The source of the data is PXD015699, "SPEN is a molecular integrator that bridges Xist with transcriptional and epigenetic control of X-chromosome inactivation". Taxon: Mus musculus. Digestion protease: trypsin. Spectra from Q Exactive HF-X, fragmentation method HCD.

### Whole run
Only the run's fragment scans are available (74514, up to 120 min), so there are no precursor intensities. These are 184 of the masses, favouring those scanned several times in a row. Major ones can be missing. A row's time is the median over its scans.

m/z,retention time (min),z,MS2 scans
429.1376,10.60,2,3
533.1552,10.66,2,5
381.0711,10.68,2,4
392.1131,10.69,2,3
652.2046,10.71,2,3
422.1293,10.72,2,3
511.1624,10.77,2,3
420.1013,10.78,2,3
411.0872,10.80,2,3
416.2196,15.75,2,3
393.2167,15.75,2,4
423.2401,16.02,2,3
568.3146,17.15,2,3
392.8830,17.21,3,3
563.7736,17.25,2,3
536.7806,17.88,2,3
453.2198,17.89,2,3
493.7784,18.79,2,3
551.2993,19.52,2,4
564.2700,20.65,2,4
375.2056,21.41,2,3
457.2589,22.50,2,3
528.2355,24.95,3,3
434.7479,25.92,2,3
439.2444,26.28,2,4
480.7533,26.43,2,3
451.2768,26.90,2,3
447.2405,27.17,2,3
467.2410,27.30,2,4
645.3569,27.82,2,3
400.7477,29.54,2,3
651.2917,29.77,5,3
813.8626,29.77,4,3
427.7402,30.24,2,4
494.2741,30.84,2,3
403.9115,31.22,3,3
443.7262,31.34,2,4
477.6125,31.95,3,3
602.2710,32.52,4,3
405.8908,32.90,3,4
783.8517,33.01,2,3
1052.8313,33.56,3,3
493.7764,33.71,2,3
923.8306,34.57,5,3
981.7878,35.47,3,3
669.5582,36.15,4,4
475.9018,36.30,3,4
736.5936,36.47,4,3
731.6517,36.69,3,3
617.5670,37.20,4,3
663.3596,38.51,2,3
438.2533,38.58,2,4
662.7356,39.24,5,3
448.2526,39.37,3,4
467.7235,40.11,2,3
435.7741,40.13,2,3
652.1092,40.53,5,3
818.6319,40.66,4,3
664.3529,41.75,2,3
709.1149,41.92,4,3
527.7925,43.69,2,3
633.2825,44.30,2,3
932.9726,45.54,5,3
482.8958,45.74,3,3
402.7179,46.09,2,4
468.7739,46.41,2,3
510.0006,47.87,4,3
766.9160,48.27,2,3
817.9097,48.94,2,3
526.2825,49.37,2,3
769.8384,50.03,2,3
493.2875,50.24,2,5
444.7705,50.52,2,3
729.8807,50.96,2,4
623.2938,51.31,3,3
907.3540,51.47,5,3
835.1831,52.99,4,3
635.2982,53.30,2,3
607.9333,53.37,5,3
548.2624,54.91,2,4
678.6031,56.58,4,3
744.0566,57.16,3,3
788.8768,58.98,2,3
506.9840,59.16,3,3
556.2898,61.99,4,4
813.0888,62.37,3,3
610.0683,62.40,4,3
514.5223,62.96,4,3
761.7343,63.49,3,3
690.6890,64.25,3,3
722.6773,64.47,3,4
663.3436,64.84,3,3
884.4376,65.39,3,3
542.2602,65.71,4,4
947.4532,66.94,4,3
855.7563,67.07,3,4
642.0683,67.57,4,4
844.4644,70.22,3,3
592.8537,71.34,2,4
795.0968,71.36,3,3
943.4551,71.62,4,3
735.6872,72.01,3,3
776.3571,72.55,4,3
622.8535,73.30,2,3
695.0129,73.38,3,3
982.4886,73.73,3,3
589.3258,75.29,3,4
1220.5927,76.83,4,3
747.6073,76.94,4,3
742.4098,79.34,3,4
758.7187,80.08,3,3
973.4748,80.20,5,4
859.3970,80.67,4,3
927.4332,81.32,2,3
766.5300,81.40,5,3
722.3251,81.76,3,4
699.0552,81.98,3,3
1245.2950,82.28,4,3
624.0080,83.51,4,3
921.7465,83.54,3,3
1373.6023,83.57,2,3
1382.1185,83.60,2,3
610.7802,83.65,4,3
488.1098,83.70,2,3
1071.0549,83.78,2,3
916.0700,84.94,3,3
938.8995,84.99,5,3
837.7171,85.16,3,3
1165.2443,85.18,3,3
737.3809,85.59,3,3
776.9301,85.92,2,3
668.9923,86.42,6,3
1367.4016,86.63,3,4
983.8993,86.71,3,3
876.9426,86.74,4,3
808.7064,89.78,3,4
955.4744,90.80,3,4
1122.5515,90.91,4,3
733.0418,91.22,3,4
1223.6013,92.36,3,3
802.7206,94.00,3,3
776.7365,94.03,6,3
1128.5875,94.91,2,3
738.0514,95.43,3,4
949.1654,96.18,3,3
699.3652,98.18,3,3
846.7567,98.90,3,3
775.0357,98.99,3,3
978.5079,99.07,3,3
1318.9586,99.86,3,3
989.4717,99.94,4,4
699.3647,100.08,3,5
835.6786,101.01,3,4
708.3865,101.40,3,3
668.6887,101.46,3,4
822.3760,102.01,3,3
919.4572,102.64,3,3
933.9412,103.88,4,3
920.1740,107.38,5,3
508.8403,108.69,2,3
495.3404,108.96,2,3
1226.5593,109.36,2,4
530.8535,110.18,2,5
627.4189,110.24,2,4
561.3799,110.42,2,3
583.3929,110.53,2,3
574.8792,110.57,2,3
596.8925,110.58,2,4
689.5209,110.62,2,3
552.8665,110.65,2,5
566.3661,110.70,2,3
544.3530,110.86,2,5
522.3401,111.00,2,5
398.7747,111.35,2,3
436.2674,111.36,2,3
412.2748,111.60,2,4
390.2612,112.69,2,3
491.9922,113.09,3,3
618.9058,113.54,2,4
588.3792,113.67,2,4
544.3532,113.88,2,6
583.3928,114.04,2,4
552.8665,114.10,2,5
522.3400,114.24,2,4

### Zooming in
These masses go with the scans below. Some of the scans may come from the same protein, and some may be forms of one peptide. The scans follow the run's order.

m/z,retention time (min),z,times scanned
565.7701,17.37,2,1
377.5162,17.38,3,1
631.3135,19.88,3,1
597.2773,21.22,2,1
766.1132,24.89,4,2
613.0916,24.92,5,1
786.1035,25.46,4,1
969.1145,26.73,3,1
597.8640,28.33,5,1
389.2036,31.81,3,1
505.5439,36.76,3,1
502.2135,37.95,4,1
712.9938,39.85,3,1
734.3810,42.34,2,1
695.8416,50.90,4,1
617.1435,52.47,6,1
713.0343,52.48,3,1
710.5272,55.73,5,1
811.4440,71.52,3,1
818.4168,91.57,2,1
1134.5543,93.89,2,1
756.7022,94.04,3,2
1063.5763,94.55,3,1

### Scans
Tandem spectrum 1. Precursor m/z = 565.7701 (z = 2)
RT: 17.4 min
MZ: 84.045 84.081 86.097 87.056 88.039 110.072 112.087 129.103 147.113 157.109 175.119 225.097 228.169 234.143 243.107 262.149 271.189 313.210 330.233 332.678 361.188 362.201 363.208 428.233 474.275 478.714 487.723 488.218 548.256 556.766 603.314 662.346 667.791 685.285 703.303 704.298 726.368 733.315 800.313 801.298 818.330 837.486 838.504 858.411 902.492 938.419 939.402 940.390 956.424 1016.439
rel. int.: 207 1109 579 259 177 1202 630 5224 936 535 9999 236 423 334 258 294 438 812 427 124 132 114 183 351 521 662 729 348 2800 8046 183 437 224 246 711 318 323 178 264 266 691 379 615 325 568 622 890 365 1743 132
Proposed sequence: RRDSYYDR
Confidence: high, 90%
Protein: Transformer-2 protein homolog alpha (Tra2a, Q6PFR5)
Peak assignments:
175.119 → y1
703.303 → y5
818.330 → y6
487.723 → y7^2
313.210 → b2
428.233 → b3
956.424 → b7
478.714 → b7^2
157.109 → y1-H2O
685.285 → y5-H2O
800.313 → y6-H2O
801.298 → y6-NH3
938.419 → b7-H2O
939.402 → b7-NH3
556.766 → prec-H2O^2
88.039 → imm. D
112.087 → imm. R-NH3

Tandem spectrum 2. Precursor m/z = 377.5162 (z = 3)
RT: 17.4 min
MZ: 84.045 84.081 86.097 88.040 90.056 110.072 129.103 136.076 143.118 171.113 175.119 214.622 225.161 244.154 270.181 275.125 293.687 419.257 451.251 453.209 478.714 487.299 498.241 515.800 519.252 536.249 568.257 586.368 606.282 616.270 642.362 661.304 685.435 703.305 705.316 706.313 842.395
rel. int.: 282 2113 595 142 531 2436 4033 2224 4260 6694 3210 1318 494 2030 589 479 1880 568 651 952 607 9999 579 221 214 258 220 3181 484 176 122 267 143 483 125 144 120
Same neutral mass as scan 1, in a different charge state and at about the same time. Shared peaks include that scan's b7^2, y1 and y5.
Proposed sequence: RRDSYYDR
Confidence: very high, 99%
Protein: Transformer-2 protein homolog alpha (Tra2a, Q6PFR5)
Peak assignments:
175.119 → y1
453.209 → y3
616.270 → y4
703.305 → y5
214.622 → b3^2
478.714 → b7^2
498.241 → b4-NH3
661.304 → b5-NH3
88.040 → imm. D
136.076 → imm. Y

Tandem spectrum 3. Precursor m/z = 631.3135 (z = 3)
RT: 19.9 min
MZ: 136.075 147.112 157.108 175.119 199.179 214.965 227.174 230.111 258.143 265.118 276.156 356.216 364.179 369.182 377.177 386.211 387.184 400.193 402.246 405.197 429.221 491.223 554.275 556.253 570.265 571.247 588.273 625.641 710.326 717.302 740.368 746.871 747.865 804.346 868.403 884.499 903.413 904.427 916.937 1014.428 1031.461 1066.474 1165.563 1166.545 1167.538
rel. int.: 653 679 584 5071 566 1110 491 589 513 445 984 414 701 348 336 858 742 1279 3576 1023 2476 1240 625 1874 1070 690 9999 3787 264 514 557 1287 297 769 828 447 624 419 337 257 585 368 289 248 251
Proposed sequence: RQDNGRVYYVNHNTR
Confidence: high, 90%
Protein: NEDD4-like E3 ubiquitin-protein ligase WWP2 (Wwp2, Q9DBH0)
Peak assignments:
175.119 → y1
740.368 → y6
1165.563 → y9
746.871 → y12^2
868.403 → y14^2
400.193 → b3
571.247 → b5
364.179 → b6^2
157.108 → y1-H2O
710.326 → b6-NH3
405.197 → b7-NH3^2
625.641 → prec-NH3^3
377.177 → int. YVN
136.075 → imm. Y

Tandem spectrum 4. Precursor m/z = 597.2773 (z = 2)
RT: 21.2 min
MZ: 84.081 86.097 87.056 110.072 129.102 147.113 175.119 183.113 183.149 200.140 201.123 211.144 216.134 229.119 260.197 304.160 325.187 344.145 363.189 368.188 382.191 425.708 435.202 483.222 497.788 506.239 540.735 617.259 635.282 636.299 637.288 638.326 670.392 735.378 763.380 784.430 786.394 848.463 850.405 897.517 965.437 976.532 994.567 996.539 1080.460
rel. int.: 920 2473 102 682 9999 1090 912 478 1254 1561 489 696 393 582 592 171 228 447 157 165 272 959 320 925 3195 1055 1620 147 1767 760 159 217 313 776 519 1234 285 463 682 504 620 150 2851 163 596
Proposed sequence: IDDSKEAMER
Confidence: very high, 99%
Protein: Transformer-2 protein homolog alpha (Tra2a, Q6PFR5)
Peak assignments:
175.119 → y1
304.160 → y2
435.202 → y3
506.239 → y4
635.282 → y5
763.380 → y6
382.191 → y6^2
850.405 → y7
425.708 → y7^2
965.437 → y8
483.222 → y8^2
1080.460 → y9
540.735 → y9^2
229.119 → b2
344.145 → b3
201.123 → a2
84.081 → imm. K-NH3
86.097 → imm. L/I
Apparently also in the isolation window: AKPLNSSHVLK/2 at m/z 597.35, with y1 147.113, b2 200.140, y2 260.197, y6 670.392, y7 784.430, y8 897.517, y9 994.567

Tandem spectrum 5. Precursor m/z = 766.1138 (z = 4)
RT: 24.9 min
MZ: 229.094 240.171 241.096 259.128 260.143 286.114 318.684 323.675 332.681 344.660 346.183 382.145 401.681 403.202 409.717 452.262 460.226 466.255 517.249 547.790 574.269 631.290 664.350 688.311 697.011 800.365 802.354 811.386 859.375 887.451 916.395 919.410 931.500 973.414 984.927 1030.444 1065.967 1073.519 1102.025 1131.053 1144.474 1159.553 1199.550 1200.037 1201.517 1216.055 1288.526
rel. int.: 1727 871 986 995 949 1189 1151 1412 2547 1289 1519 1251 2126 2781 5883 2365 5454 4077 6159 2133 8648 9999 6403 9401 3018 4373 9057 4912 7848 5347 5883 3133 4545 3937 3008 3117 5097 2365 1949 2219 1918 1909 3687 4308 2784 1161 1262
Proposed sequence: RAHTPTPGIYMGRPTHSGGGGGGGGGGGGGGGGGGR
Confidence: very high, 99%
Protein: a variant or close relative of Transformer-2 protein homolog alpha (Tra2a, Q6PFR5)
Peak assignments:
346.183 → y4
403.202 → y5
460.226 → y6
517.249 → y7
259.128 → y7^2
574.269 → y8
631.290 → y9
688.311 → y10
344.660 → y10^2
802.354 → y12
401.681 → y12^2
859.375 → y13
916.395 → y14
973.414 → y15
1030.444 → y16
1144.474 → y18
1201.517 → y19
1288.526 → y20
1065.967 → y27^2
1199.550 → y30^2
466.255 → b4
664.350 → b6
332.681 → b6^2
409.717 → b8^2
931.500 → b9
547.790 → b10^2
887.451 → b16^2
697.011 → b21^3
1073.519 → b22^2
1102.025 → b23^2
1216.055 → b27^2
323.675 → b6-H2O^2
229.094 → int. GGGG

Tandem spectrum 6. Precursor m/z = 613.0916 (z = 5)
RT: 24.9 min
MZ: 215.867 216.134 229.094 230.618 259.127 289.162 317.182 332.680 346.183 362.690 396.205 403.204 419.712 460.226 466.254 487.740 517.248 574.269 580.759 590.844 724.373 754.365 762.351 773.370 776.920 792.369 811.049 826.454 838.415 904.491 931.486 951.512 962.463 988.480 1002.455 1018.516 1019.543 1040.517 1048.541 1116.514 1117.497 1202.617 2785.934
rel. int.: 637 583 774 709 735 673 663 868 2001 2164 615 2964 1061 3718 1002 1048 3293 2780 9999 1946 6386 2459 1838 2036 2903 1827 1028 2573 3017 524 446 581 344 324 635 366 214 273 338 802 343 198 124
The same neutral mass as scan 5, at another charge and at about the same time. Recurring here: that scan's b4, b6^2, y4, y5, y6, y7, y7^2 and y8.
Proposed sequence: RAHTPTPGIYMGRPTHSGGGGGGGGGGGGGGGGGGR
Confidence: high, 90%
Protein: a variant or close relative of Transformer-2 protein homolog alpha (Tra2a, Q6PFR5)
Peak assignments:
289.162 → y3
346.183 → y4
403.204 → y5
460.226 → y6
230.618 → y6^2
517.248 → y7
259.127 → y7^2
574.269 → y8
466.254 → b4
332.680 → b6^2
811.049 → b27^3
229.094 → int. GGGG

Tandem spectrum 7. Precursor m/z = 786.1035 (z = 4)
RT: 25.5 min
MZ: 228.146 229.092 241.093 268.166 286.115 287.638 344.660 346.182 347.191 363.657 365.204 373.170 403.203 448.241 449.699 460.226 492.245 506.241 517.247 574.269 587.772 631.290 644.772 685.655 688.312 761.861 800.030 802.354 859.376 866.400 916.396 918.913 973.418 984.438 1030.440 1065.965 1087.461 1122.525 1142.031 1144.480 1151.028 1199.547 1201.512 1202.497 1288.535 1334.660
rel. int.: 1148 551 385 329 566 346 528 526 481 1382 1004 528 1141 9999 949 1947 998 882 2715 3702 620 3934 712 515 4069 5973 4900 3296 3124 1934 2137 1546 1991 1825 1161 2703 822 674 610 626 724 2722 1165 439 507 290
Relative to scan 5, the neutral mass is about 79.96 Da heavier. Shared peaks include scan 5's y14, y15, y16, y18, y19, y20, y27^2 and y30^2. Moved by the same mass, divided by the ion's charge: that scan's b8^2 to 449.699, b10^2 to 587.772.
Proposed sequence: RAHT(ph)PTPGIYMGRPTHSGGGGGGGGGGGGGGGGGGR
Confidence: high, 90%
Could also be: RAHTPT(ph)PGIYMGRPTHSGGGGGGGGGGGGGGGGGGR (very low, 10%)
Too few site-determining ions to place the modification firmly.
Protein: a variant or close relative of Transformer-2 protein homolog alpha (Tra2a, Q6PFR5)
Peak assignments for the first candidate:
346.182 → y4
403.203 → y5
460.226 → y6
517.247 → y7
574.269 → y8
287.638 → y8^2
631.290 → y9
688.312 → y10
344.660 → y10^2
373.170 → y11^2
802.354 → y12
859.376 → y13
916.396 → y14
973.418 → y15
1030.440 → y16
1087.461 → y17
1144.480 → y18
1201.512 → y19
1288.535 → y20
644.772 → y20^2
918.913 → y25^2
984.438 → y26^2
1065.965 → y27^2
1199.547 → y30^2
800.030 → y30^3
228.146 → b2
365.204 → b3
449.699 → b8^2
506.241 → b9^2
587.772 → b10^2
685.655 → b19^3
347.191 → b3-H2O
448.241 → b4-H3PO4
363.657 → b6-H2O^2
229.092 → int. GGGG
268.166 → int. PGI

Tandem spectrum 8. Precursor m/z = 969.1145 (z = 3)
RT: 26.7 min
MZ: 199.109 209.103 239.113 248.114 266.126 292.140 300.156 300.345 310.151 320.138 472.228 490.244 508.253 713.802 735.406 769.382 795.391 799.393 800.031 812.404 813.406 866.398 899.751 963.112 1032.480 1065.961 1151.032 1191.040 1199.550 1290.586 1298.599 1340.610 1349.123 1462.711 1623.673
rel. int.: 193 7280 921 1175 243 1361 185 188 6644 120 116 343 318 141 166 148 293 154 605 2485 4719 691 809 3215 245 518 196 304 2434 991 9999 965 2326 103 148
Relative to scan 5, the neutral mass is about 156.10 Da lighter. Recurring here: scan 5's y27^2 and y30^2. Shifted by that mass: that scan's b4 to 310.151 (b3 here), b6 to 508.253 (b5 here).
Proposed sequence: AHTPTPGIYMGRPTHSGGGGGGGGGGGGGGGGGGR
Confidence: low, 60%
Protein: a variant or close relative of Transformer-2 protein homolog alpha (Tra2a, Q6PFR5), if the peptide is right
Peak assignments:
1623.673 → y23
1065.961 → y27^2
1151.032 → y29^2
1199.550 → y30^2
1298.599 → y32^2
1349.123 → y33^2
899.751 → y33^3
209.103 → b2
310.151 → b3
508.253 → b5
1191.040 → y30-NH3^2
1340.610 → y33-NH3^2
292.140 → b3-H2O
490.244 → b5-H2O
1462.711 → b14-H2O
963.112 → prec-H2O^3
199.109 → int. TP
239.113 → int. HT
300.156 → int. TPT

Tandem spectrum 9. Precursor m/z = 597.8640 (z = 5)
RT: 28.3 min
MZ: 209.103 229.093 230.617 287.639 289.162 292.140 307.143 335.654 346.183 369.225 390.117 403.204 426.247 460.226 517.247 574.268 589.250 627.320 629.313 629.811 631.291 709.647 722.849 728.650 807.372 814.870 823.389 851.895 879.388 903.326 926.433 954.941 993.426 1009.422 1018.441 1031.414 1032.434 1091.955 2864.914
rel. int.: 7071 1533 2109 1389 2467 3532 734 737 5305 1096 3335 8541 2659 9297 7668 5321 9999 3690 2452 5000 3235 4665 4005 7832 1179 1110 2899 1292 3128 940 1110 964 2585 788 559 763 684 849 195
Compared with scan 7, this peptide measures about 156.10 Da lighter. The peaks in common include scan 7's y4, y5, y6, y7, y8, y8^2 and y9. Moved by the same mass: that scan's b3 to 209.103 (b2 here).
Proposed sequence: AHT(ph)PTPGIYMGRPTHSGGGGGGGGGGGGGGGGGGR
Confidence: high, 90%
Protein: a variant or close relative of Transformer-2 protein homolog alpha (Tra2a, Q6PFR5)
Peak assignments:
289.162 → y3
346.183 → y4
403.204 → y5
460.226 → y6
230.617 → y6^2
517.247 → y7
574.268 → y8
287.639 → y8^2
631.291 → y9
209.103 → b2
390.117 → b3
1018.441 → b9
709.647 → b22^3
728.650 → b23^3
292.140 → b3-H3PO4
229.093 → int. GGGG

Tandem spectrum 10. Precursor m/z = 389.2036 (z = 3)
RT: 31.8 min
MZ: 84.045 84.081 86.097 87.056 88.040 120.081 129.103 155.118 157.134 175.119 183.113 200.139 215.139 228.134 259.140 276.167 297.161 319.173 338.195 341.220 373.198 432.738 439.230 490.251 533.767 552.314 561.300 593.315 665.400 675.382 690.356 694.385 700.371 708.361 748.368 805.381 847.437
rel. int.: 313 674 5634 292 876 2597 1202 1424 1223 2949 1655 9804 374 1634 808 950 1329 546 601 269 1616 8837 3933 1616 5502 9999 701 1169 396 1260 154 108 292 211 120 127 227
Proposed sequence: VSDFRELGSR
Confidence: very high, 99%
Protein: Treslin (Ticrr, Q8BQ33)
Peak assignments:
175.119 → y1
319.173 → y3
561.300 → y5
432.738 → y7^2
490.251 → y8^2
533.767 → y9^2
847.437 → b7
700.371 → y6-NH3
84.045 → imm. E-H2O
86.097 → imm. L/I
88.040 → imm. D
120.081 → imm. F

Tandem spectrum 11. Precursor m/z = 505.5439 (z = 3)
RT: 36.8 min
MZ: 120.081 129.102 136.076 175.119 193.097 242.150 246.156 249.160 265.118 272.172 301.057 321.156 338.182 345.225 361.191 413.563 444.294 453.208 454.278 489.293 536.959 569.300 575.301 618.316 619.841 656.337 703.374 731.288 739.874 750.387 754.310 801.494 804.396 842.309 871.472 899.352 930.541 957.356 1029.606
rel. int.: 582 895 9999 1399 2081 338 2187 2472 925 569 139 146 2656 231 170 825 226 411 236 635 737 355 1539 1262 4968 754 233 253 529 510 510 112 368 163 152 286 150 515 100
Proposed sequence: GYDRYEDYDYR
Confidence: very high, 99%
Protein: Transformer-2 protein homolog alpha (Tra2a, Q6PFR5)
Peak assignments:
175.119 → y1
338.182 → y2
453.208 → y3
899.352 → b7
321.156 → y2-NH3
193.097 → a2
136.076 → imm. Y

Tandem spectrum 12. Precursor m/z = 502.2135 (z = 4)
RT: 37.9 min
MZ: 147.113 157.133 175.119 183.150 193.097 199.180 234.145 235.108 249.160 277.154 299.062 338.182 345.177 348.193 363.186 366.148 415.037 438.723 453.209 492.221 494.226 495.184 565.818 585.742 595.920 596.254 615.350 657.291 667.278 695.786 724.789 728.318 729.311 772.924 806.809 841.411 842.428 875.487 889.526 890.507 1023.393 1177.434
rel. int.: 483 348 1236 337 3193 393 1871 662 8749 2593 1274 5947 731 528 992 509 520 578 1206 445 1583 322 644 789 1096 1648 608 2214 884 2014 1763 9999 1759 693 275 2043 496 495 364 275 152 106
Compared with scan 11, this peptide measures about 491.22 Da heavier. Recurring here: scan 11's y1, y2 and y3.
Proposed sequence: GYDRGYDRYEDYDYR
Confidence: very high, 99%
Protein: Transformer-2 protein homolog alpha (Tra2a, Q6PFR5)
Peak assignments:
175.119 → y1
338.182 → y2
453.209 → y3
366.148 → y5^2
1023.393 → y7
729.311 → y10^2
595.920 → y13^3
492.221 → b4
695.786 → b11^2
193.097 → a2
596.254 → y13^3+i
Apparently also in the isolation window: YLAYMESK/2 at m/z 502.74, with y1 147.113, y2 234.145, b2 277.154, b3 348.193, y3 363.186, y4 494.226, y5 657.291, y7 841.411

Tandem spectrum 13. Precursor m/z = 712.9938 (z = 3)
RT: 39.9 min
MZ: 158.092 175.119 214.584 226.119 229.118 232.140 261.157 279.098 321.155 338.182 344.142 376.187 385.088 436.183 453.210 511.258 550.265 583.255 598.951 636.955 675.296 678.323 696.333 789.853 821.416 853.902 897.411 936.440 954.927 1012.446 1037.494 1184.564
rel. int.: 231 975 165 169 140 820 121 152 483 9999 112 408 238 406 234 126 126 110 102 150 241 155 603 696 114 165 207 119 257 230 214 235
Relative to scan 4, the neutral mass is about 943.42 Da heavier. The peaks in common include scan 4's b2, b3 and y1. Moved by the same mass, divided by the ion's charge: that scan's y6^2 to 853.902 (y15^2 here), y7^2 to 897.411 (y16^2 here), y8^2 to 954.927 (y17^2 here), y9^2 to 1012.446 (y18^2 here).
Proposed sequence: IDDSKEAMERANGMELDGR
Confidence: high, 90%
Protein: Transformer-2 protein homolog alpha (Tra2a, Q6PFR5)
Peak assignments:
175.119 → y1
232.140 → y2
789.853 → y14^2
853.902 → y15^2
897.411 → y16^2
954.927 → y17^2
636.955 → y17^3
1012.446 → y18^2
675.296 → y18^3
229.118 → b2
344.142 → b3
158.092 → y1-NH3

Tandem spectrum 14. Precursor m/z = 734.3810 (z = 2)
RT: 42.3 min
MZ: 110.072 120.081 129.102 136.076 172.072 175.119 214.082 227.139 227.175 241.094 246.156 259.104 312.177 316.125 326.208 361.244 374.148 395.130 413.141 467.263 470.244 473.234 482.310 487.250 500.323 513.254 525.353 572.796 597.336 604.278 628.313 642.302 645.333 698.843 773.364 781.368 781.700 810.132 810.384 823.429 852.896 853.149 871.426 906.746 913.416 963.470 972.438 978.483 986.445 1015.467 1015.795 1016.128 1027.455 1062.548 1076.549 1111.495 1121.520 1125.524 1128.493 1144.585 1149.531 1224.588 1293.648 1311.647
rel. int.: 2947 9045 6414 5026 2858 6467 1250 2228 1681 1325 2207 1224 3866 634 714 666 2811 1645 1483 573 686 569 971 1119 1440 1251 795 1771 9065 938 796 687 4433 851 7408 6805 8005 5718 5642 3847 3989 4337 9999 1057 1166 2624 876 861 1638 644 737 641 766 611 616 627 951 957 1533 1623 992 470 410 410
Proposed sequence: (ac)-ALVRDPEPAAGSSR
Confidence: very high, 99%
Protein: Rab11 family-interacting protein 5 (Rab11fip5, Q8R361)
Peak assignments:
175.119 → y1
645.333 → y7
871.426 → y9
986.445 → y10
227.139 → b2
326.208 → b3
482.310 → b4
597.336 → b5
823.429 → b7
1062.548 → b10
1293.648 → b13
628.313 → y7-NH3
1125.524 → y11-NH3
1224.588 → y12-NH3
Apparently also in the isolation window: SGSRVPMTFITNSNGEVDHR/3 at m/z 735.36, with y2 312.177, y8 913.416, b9 963.470, y9 1027.455, b10 1076.549

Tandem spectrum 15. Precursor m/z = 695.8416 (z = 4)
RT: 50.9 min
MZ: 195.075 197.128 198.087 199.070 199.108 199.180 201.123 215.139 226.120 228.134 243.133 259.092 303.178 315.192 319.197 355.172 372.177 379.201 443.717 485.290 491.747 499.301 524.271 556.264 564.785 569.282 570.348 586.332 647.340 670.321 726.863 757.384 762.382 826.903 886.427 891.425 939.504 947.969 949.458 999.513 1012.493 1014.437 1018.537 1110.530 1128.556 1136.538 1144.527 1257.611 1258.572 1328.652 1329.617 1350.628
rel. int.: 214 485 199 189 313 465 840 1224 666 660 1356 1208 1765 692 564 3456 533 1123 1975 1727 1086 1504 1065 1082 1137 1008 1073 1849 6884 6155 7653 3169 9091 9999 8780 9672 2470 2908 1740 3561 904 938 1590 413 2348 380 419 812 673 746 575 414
Proposed sequence: LTREQEELEEALEVERQEHEQR
Confidence: very high, 99%
Protein: CDK-activating kinase assembly factor MAT1 (Mnat1, P51949)
Peak assignments:
303.178 → y2
569.282 → y4
491.747 → y7^2
556.264 → y8^2
670.321 → y10^2
726.863 → y11^2
762.382 → y12^2
826.903 → y13^2
891.425 → y14^2
947.969 → y15^2
1012.493 → y16^2
215.139 → b2
757.384 → b6
379.201 → b6^2
886.427 → b7
443.717 → b7^2
999.513 → b8
1128.556 → b9
564.785 → b9^2
1257.611 → b10
197.128 → b2-H2O
243.133 → int. EL
259.092 → int. EE
372.177 → int. EEL

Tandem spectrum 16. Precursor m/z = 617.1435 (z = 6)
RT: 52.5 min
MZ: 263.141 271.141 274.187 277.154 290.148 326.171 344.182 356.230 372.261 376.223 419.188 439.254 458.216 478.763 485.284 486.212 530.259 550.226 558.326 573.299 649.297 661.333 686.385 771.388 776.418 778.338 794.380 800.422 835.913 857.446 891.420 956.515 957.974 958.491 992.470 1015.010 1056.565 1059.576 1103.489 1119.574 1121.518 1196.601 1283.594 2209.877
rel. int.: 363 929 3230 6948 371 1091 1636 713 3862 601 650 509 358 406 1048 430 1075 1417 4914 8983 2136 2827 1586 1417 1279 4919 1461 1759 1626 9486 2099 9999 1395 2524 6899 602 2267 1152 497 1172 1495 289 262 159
Proposed sequence: unassigned
Part of the spectrum fits: IYVGNLPSDVR/2 at m/z 616.84, with y2 274.187, b2 277.154, b3 376.223, y5 573.299, y6 686.385, y7 800.422, y8 857.446, y9 956.515, y10 1119.574

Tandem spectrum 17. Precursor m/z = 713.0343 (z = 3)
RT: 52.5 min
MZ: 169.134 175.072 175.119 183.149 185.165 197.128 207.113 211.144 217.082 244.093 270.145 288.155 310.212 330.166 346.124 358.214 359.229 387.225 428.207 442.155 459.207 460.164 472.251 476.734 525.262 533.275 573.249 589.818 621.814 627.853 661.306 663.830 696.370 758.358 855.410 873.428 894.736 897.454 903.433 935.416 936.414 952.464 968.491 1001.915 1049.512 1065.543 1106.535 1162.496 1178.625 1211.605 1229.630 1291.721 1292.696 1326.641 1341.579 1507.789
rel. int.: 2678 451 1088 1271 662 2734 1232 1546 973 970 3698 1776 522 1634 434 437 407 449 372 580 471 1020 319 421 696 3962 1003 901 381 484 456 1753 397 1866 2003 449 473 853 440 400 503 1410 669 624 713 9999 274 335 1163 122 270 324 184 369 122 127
Proposed sequence: SSLVNESEIIPASNGHEVVR
Confidence: very high, 99%
Protein: Lymphoid enhancer-binding factor 1 (Lef1, P27782)
Peak assignments:
175.119 → y1
897.454 → y8
968.491 → y9
1065.543 → y10
533.275 → y10^2
1178.625 → y11
589.818 → y11^2
1291.721 → y12
1507.789 → y14
175.072 → b2
288.155 → b3
387.225 → b4
270.145 → b3-H2O
359.229 → a4
183.149 → int. IP-CO
211.144 → int. IP
217.082 → int. ES
244.093 → int. NE
330.166 → int. SEI
346.124 → int. ESE
459.207 → int. ESEI
460.164 → int. NESE

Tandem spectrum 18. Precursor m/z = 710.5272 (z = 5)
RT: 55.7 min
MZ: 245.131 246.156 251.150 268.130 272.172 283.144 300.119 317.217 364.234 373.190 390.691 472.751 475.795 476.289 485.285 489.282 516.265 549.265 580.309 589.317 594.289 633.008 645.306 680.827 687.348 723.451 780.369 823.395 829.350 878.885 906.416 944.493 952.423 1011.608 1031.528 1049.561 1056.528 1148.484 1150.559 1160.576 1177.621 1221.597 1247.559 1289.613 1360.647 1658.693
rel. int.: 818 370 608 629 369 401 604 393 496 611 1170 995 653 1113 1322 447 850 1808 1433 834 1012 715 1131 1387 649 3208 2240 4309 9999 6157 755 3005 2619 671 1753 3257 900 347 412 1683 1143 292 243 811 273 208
Proposed sequence: TPSSHSTDTRDEEVDVFPSTAEESPFSHTLSR
Confidence: high, 90%
Protein: Treslin (Ticrr, Q8BQ33)
Peak assignments:
944.493 → y8
472.751 → y8^2
1031.528 → y9
516.265 → y9^2
1160.576 → y10
1289.613 → y11
645.306 → y11^2
1360.647 → y12
680.827 → y12^2
823.395 → y15^2
549.265 → y15^3
829.350 → b15^2
878.885 → b16^2
952.423 → b17^2
268.130 → b3-H2O

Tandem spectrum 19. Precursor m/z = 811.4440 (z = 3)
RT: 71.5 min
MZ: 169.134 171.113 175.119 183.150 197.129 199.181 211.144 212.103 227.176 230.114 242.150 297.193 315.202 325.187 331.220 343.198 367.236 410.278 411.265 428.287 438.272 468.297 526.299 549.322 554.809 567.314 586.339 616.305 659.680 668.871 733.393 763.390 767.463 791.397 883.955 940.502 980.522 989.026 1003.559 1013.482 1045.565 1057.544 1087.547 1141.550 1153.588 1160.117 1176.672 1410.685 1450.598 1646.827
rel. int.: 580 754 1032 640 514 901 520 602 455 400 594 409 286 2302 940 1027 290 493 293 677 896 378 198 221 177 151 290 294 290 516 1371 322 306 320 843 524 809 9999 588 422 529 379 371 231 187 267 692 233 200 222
Proposed sequence: LGATIPLSVDEGPELQGPVIDRR
Confidence: very high, 99%
Protein: DNA-directed RNA polymerase I subunit RPA12 (Polr1h, Q791N7)
Peak assignments:
175.119 → y1
331.220 → y2
668.871 → y12^2
733.393 → y13^2
883.955 → y16^2
940.502 → y17^2
989.026 → y18^2
1045.565 → y19^2
1160.117 → y22^2
171.113 → b2
242.150 → b3
343.198 → b4
325.187 → b4-H2O
438.272 → b5-H2O
315.202 → a4
169.134 → int. PV-CO
183.150 → int. IP-CO
197.129 → int. PV
211.144 → int. IP
212.103 → int. GAT-H2O
230.114 → int. GAT
367.236 → int. GPVI

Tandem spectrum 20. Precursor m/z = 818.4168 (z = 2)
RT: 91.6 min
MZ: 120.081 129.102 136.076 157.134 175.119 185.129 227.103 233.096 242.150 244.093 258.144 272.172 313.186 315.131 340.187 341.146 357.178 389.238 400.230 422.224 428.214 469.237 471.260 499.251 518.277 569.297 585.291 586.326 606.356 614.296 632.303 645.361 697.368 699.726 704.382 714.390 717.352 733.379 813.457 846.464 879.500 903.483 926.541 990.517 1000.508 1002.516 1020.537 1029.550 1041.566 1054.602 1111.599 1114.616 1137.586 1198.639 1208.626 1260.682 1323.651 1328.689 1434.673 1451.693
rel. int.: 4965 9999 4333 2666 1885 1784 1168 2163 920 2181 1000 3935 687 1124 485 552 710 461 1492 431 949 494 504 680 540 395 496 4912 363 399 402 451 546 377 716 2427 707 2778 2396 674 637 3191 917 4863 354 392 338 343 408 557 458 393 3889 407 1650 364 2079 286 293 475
Proposed sequence: ALQDAFSGLFWQPR
Confidence: very high, 99%
Protein: CDK-activating kinase assembly factor MAT1 (Mnat1, P51949)
Peak assignments:
175.119 → y1
272.172 → y2
400.230 → y3
733.379 → y5
846.464 → y6
903.483 → y7
990.517 → y8
1137.586 → y9
569.297 → y9^2
1208.626 → y10
1323.651 → y11
185.129 → b2
313.186 → b3
428.214 → b4
499.251 → b5
1434.673 → y12-NH3
717.352 → y12-H2O^2
157.134 → a2
471.260 → a5
242.150 → int. LQ
244.093 → int. QD
258.144 → int. SGL
315.131 → int. QDA
357.178 → int. LQD
120.081 → imm. F

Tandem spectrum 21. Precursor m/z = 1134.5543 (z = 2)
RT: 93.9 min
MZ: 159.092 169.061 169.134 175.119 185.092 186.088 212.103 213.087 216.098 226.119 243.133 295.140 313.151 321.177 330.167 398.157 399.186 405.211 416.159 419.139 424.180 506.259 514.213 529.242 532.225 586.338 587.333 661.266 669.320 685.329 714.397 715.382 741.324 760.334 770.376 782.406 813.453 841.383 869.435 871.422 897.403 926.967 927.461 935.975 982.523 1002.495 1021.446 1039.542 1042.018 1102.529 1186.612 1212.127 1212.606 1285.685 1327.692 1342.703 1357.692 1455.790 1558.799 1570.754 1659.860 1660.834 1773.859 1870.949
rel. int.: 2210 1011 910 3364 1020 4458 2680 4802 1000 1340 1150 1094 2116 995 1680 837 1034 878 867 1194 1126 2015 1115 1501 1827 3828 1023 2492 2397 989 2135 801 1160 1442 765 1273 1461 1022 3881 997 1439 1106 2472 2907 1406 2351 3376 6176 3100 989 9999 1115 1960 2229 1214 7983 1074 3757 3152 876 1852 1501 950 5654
Proposed sequence: ANPDPNTCLGVFGLSLYTTER
Confidence: very high, 99%
Protein: Transformer-2 protein homolog alpha (Tra2a, Q6PFR5)
Peak assignments:
175.119 → y1
405.211 → y3
506.259 → y4
669.320 → y5
782.406 → y6
869.435 → y7
982.523 → y8
1039.542 → y9
1186.612 → y10
1285.685 → y11
1342.703 → y12
1455.790 → y13
1558.799 → y14
1659.860 → y15
1870.949 → y17
935.975 → y17^2
1042.018 → y19^2
186.088 → b2
926.967 → y17-H2O^2
927.461 → y17-NH3^2
169.061 → b2-NH3
185.092 → int. PD-CO
212.103 → int. NP
213.087 → int. PD
216.098 → int. NT
295.140 → int. PNT-H2O
313.151 → int. PNT
416.159 → int. PNTC
424.180 → int. NPDP
529.242 → int. PNTCL

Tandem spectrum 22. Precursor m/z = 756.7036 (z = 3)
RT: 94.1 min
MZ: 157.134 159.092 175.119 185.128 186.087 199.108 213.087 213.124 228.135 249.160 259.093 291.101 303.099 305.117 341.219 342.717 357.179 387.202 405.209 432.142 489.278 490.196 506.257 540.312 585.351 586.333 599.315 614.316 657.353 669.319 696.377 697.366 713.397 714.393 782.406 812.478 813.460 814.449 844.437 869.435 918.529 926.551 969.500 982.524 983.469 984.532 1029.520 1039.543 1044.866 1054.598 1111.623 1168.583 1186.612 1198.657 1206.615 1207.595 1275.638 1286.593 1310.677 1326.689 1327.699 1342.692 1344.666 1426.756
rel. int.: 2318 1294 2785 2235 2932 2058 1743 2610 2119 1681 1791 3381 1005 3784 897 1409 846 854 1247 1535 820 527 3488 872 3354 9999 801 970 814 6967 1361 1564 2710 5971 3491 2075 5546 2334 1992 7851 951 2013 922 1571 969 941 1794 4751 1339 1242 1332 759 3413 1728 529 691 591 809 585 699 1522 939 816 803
The same neutral mass as scan 21, at another charge and at about the same time. Shared peaks include that scan's y4, y5, y6, y7, y8, y9, y10 and y12.
Proposed sequence: ANPDPNTCLGVFGLSLYTTER
Confidence: very high, 99%
Protein: Transformer-2 protein homolog alpha (Tra2a, Q6PFR5)
Peak assignments:
175.119 → y1
405.209 → y3
506.257 → y4
669.319 → y5
782.406 → y6
869.435 → y7
982.524 → y8
1039.543 → y9
1186.612 → y10
1342.692 → y12
186.087 → b2
1286.593 → b13
387.202 → y3-H2O

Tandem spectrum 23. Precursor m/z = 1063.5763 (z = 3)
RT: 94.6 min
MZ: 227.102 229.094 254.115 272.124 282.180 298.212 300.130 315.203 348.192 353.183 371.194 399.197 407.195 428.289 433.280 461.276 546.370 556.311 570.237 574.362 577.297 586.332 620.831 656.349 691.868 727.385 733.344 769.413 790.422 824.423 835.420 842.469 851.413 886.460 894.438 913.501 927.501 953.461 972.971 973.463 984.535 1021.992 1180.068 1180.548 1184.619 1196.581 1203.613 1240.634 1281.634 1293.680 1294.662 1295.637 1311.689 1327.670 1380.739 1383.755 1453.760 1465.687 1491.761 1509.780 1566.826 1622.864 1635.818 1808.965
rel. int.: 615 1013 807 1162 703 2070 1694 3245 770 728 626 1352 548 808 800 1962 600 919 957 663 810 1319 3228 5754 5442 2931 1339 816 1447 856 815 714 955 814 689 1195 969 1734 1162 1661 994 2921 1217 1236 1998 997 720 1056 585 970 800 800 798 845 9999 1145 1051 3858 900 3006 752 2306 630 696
Proposed sequence: NNAVATKEVLAEAAAILEPVGLQEEAELPAK
Confidence: very high, 99%
Protein: Outer kinetochore KNL1 complex subunit ZWINT (Zwint, Q9CQU5)
Peak assignments:
315.203 → y3
428.289 → y4
886.460 → y8
1184.619 → y11
1380.739 → y13
1509.780 → y14
1622.864 → y15
229.094 → b2
300.130 → b3
399.197 → b4
927.501 → b9
556.311 → b11^2
620.831 → b12^2
1311.689 → b13
656.349 → b13^2
691.868 → b14^2
1453.760 → b15
727.385 → b15^2
1808.965 → b18
1491.761 → y14-H2O
1293.680 → b13-H2O
1294.662 → b13-NH3
227.102 → int. EP
254.115 → int. AEA-H2O
272.124 → int. AEA
282.180 → int. LPA
353.183 → int. LQE-H2O
371.194 → int. LQE
Apparently also in the isolation window: ALLYLPIAPEVEDPEENPYGPPPDAVPSSLMDEGASSEKK/4 at m/z 1063.77, with b3 298.212, b4 461.276, b5 574.362, y8 835.420, y14 1465.687

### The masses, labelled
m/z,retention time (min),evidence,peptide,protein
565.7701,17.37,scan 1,RRDSYYDR,Tra2a
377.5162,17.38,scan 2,RRDSYYDR,Tra2a
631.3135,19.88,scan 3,RQDNGRVYYVNHNTR,Wwp2
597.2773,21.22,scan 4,IDDSKEAMER,Tra2a
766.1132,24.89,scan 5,RAHTPTPGIYMGRPTHSGGGGGGGGGGGGGGGGGGR,a variant or close relative of Tra2a
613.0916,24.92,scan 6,RAHTPTPGIYMGRPTHSGGGGGGGGGGGGGGGGGGR,a variant or close relative of Tra2a
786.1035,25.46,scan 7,RAHT(ph)PTPGIYMGRPTHSGGGGGGGGGGGGGGGGGGR (site uncertain),a variant or close relative of Tra2a
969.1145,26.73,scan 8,AHTPTPGIYMGRPTHSGGGGGGGGGGGGGGGGGGR (uncertain),"a variant or close relative of Tra2a, if the peptide is right"
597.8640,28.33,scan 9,AHT(ph)PTPGIYMGRPTHSGGGGGGGGGGGGGGGGGGR,a variant or close relative of Tra2a
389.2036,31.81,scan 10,VSDFRELGSR,Ticrr
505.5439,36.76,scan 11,GYDRYEDYDYR,Tra2a
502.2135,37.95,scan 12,GYDRGYDRYEDYDYR,Tra2a
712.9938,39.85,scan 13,IDDSKEAMERANGMELDGR,Tra2a
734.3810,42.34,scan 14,(ac)-ALVRDPEPAAGSSR,Rab11fip5
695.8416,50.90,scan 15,LTREQEELEEALEVERQEHEQR,Mnat1
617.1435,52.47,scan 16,unassigned,-
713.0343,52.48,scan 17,SSLVNESEIIPASNGHEVVR,Lef1
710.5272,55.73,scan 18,TPSSHSTDTRDEEVDVFPSTAEESPFSHTLSR,Ticrr
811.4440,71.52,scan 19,LGATIPLSVDEGPELQGPVIDRR,Polr1h
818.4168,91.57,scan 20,ALQDAFSGLFWQPR,Mnat1
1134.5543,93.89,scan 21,ANPDPNTCLGVFGLSLYTTER,Tra2a
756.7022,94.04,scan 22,ANPDPNTCLGVFGLSLYTTER,Tra2a
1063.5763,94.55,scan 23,NNAVATKEVLAEAAAILEPVGLQEEAELPAK,Zwint

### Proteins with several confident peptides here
- Scans 1, 2, 4, 5, 6, 7, 9, 11, 12, 13, 21 and 22: 8 peptides of Transformer-2 protein homolog alpha (Tra2a, Q6PFR5) or of its close relatives. Scan 8 may belong here too.
- Scans 10 and 18: 2 peptides of Treslin (Ticrr, Q8BQ33). These scans cover residues 62-71 and 1844-1875 of its 1889 residues.
- Scans 15 and 20: 2 peptides of CDK-activating kinase assembly factor MAT1 (Mnat1, P51949). These scans cover residues 140-161 and 296-309 of its 309 residues.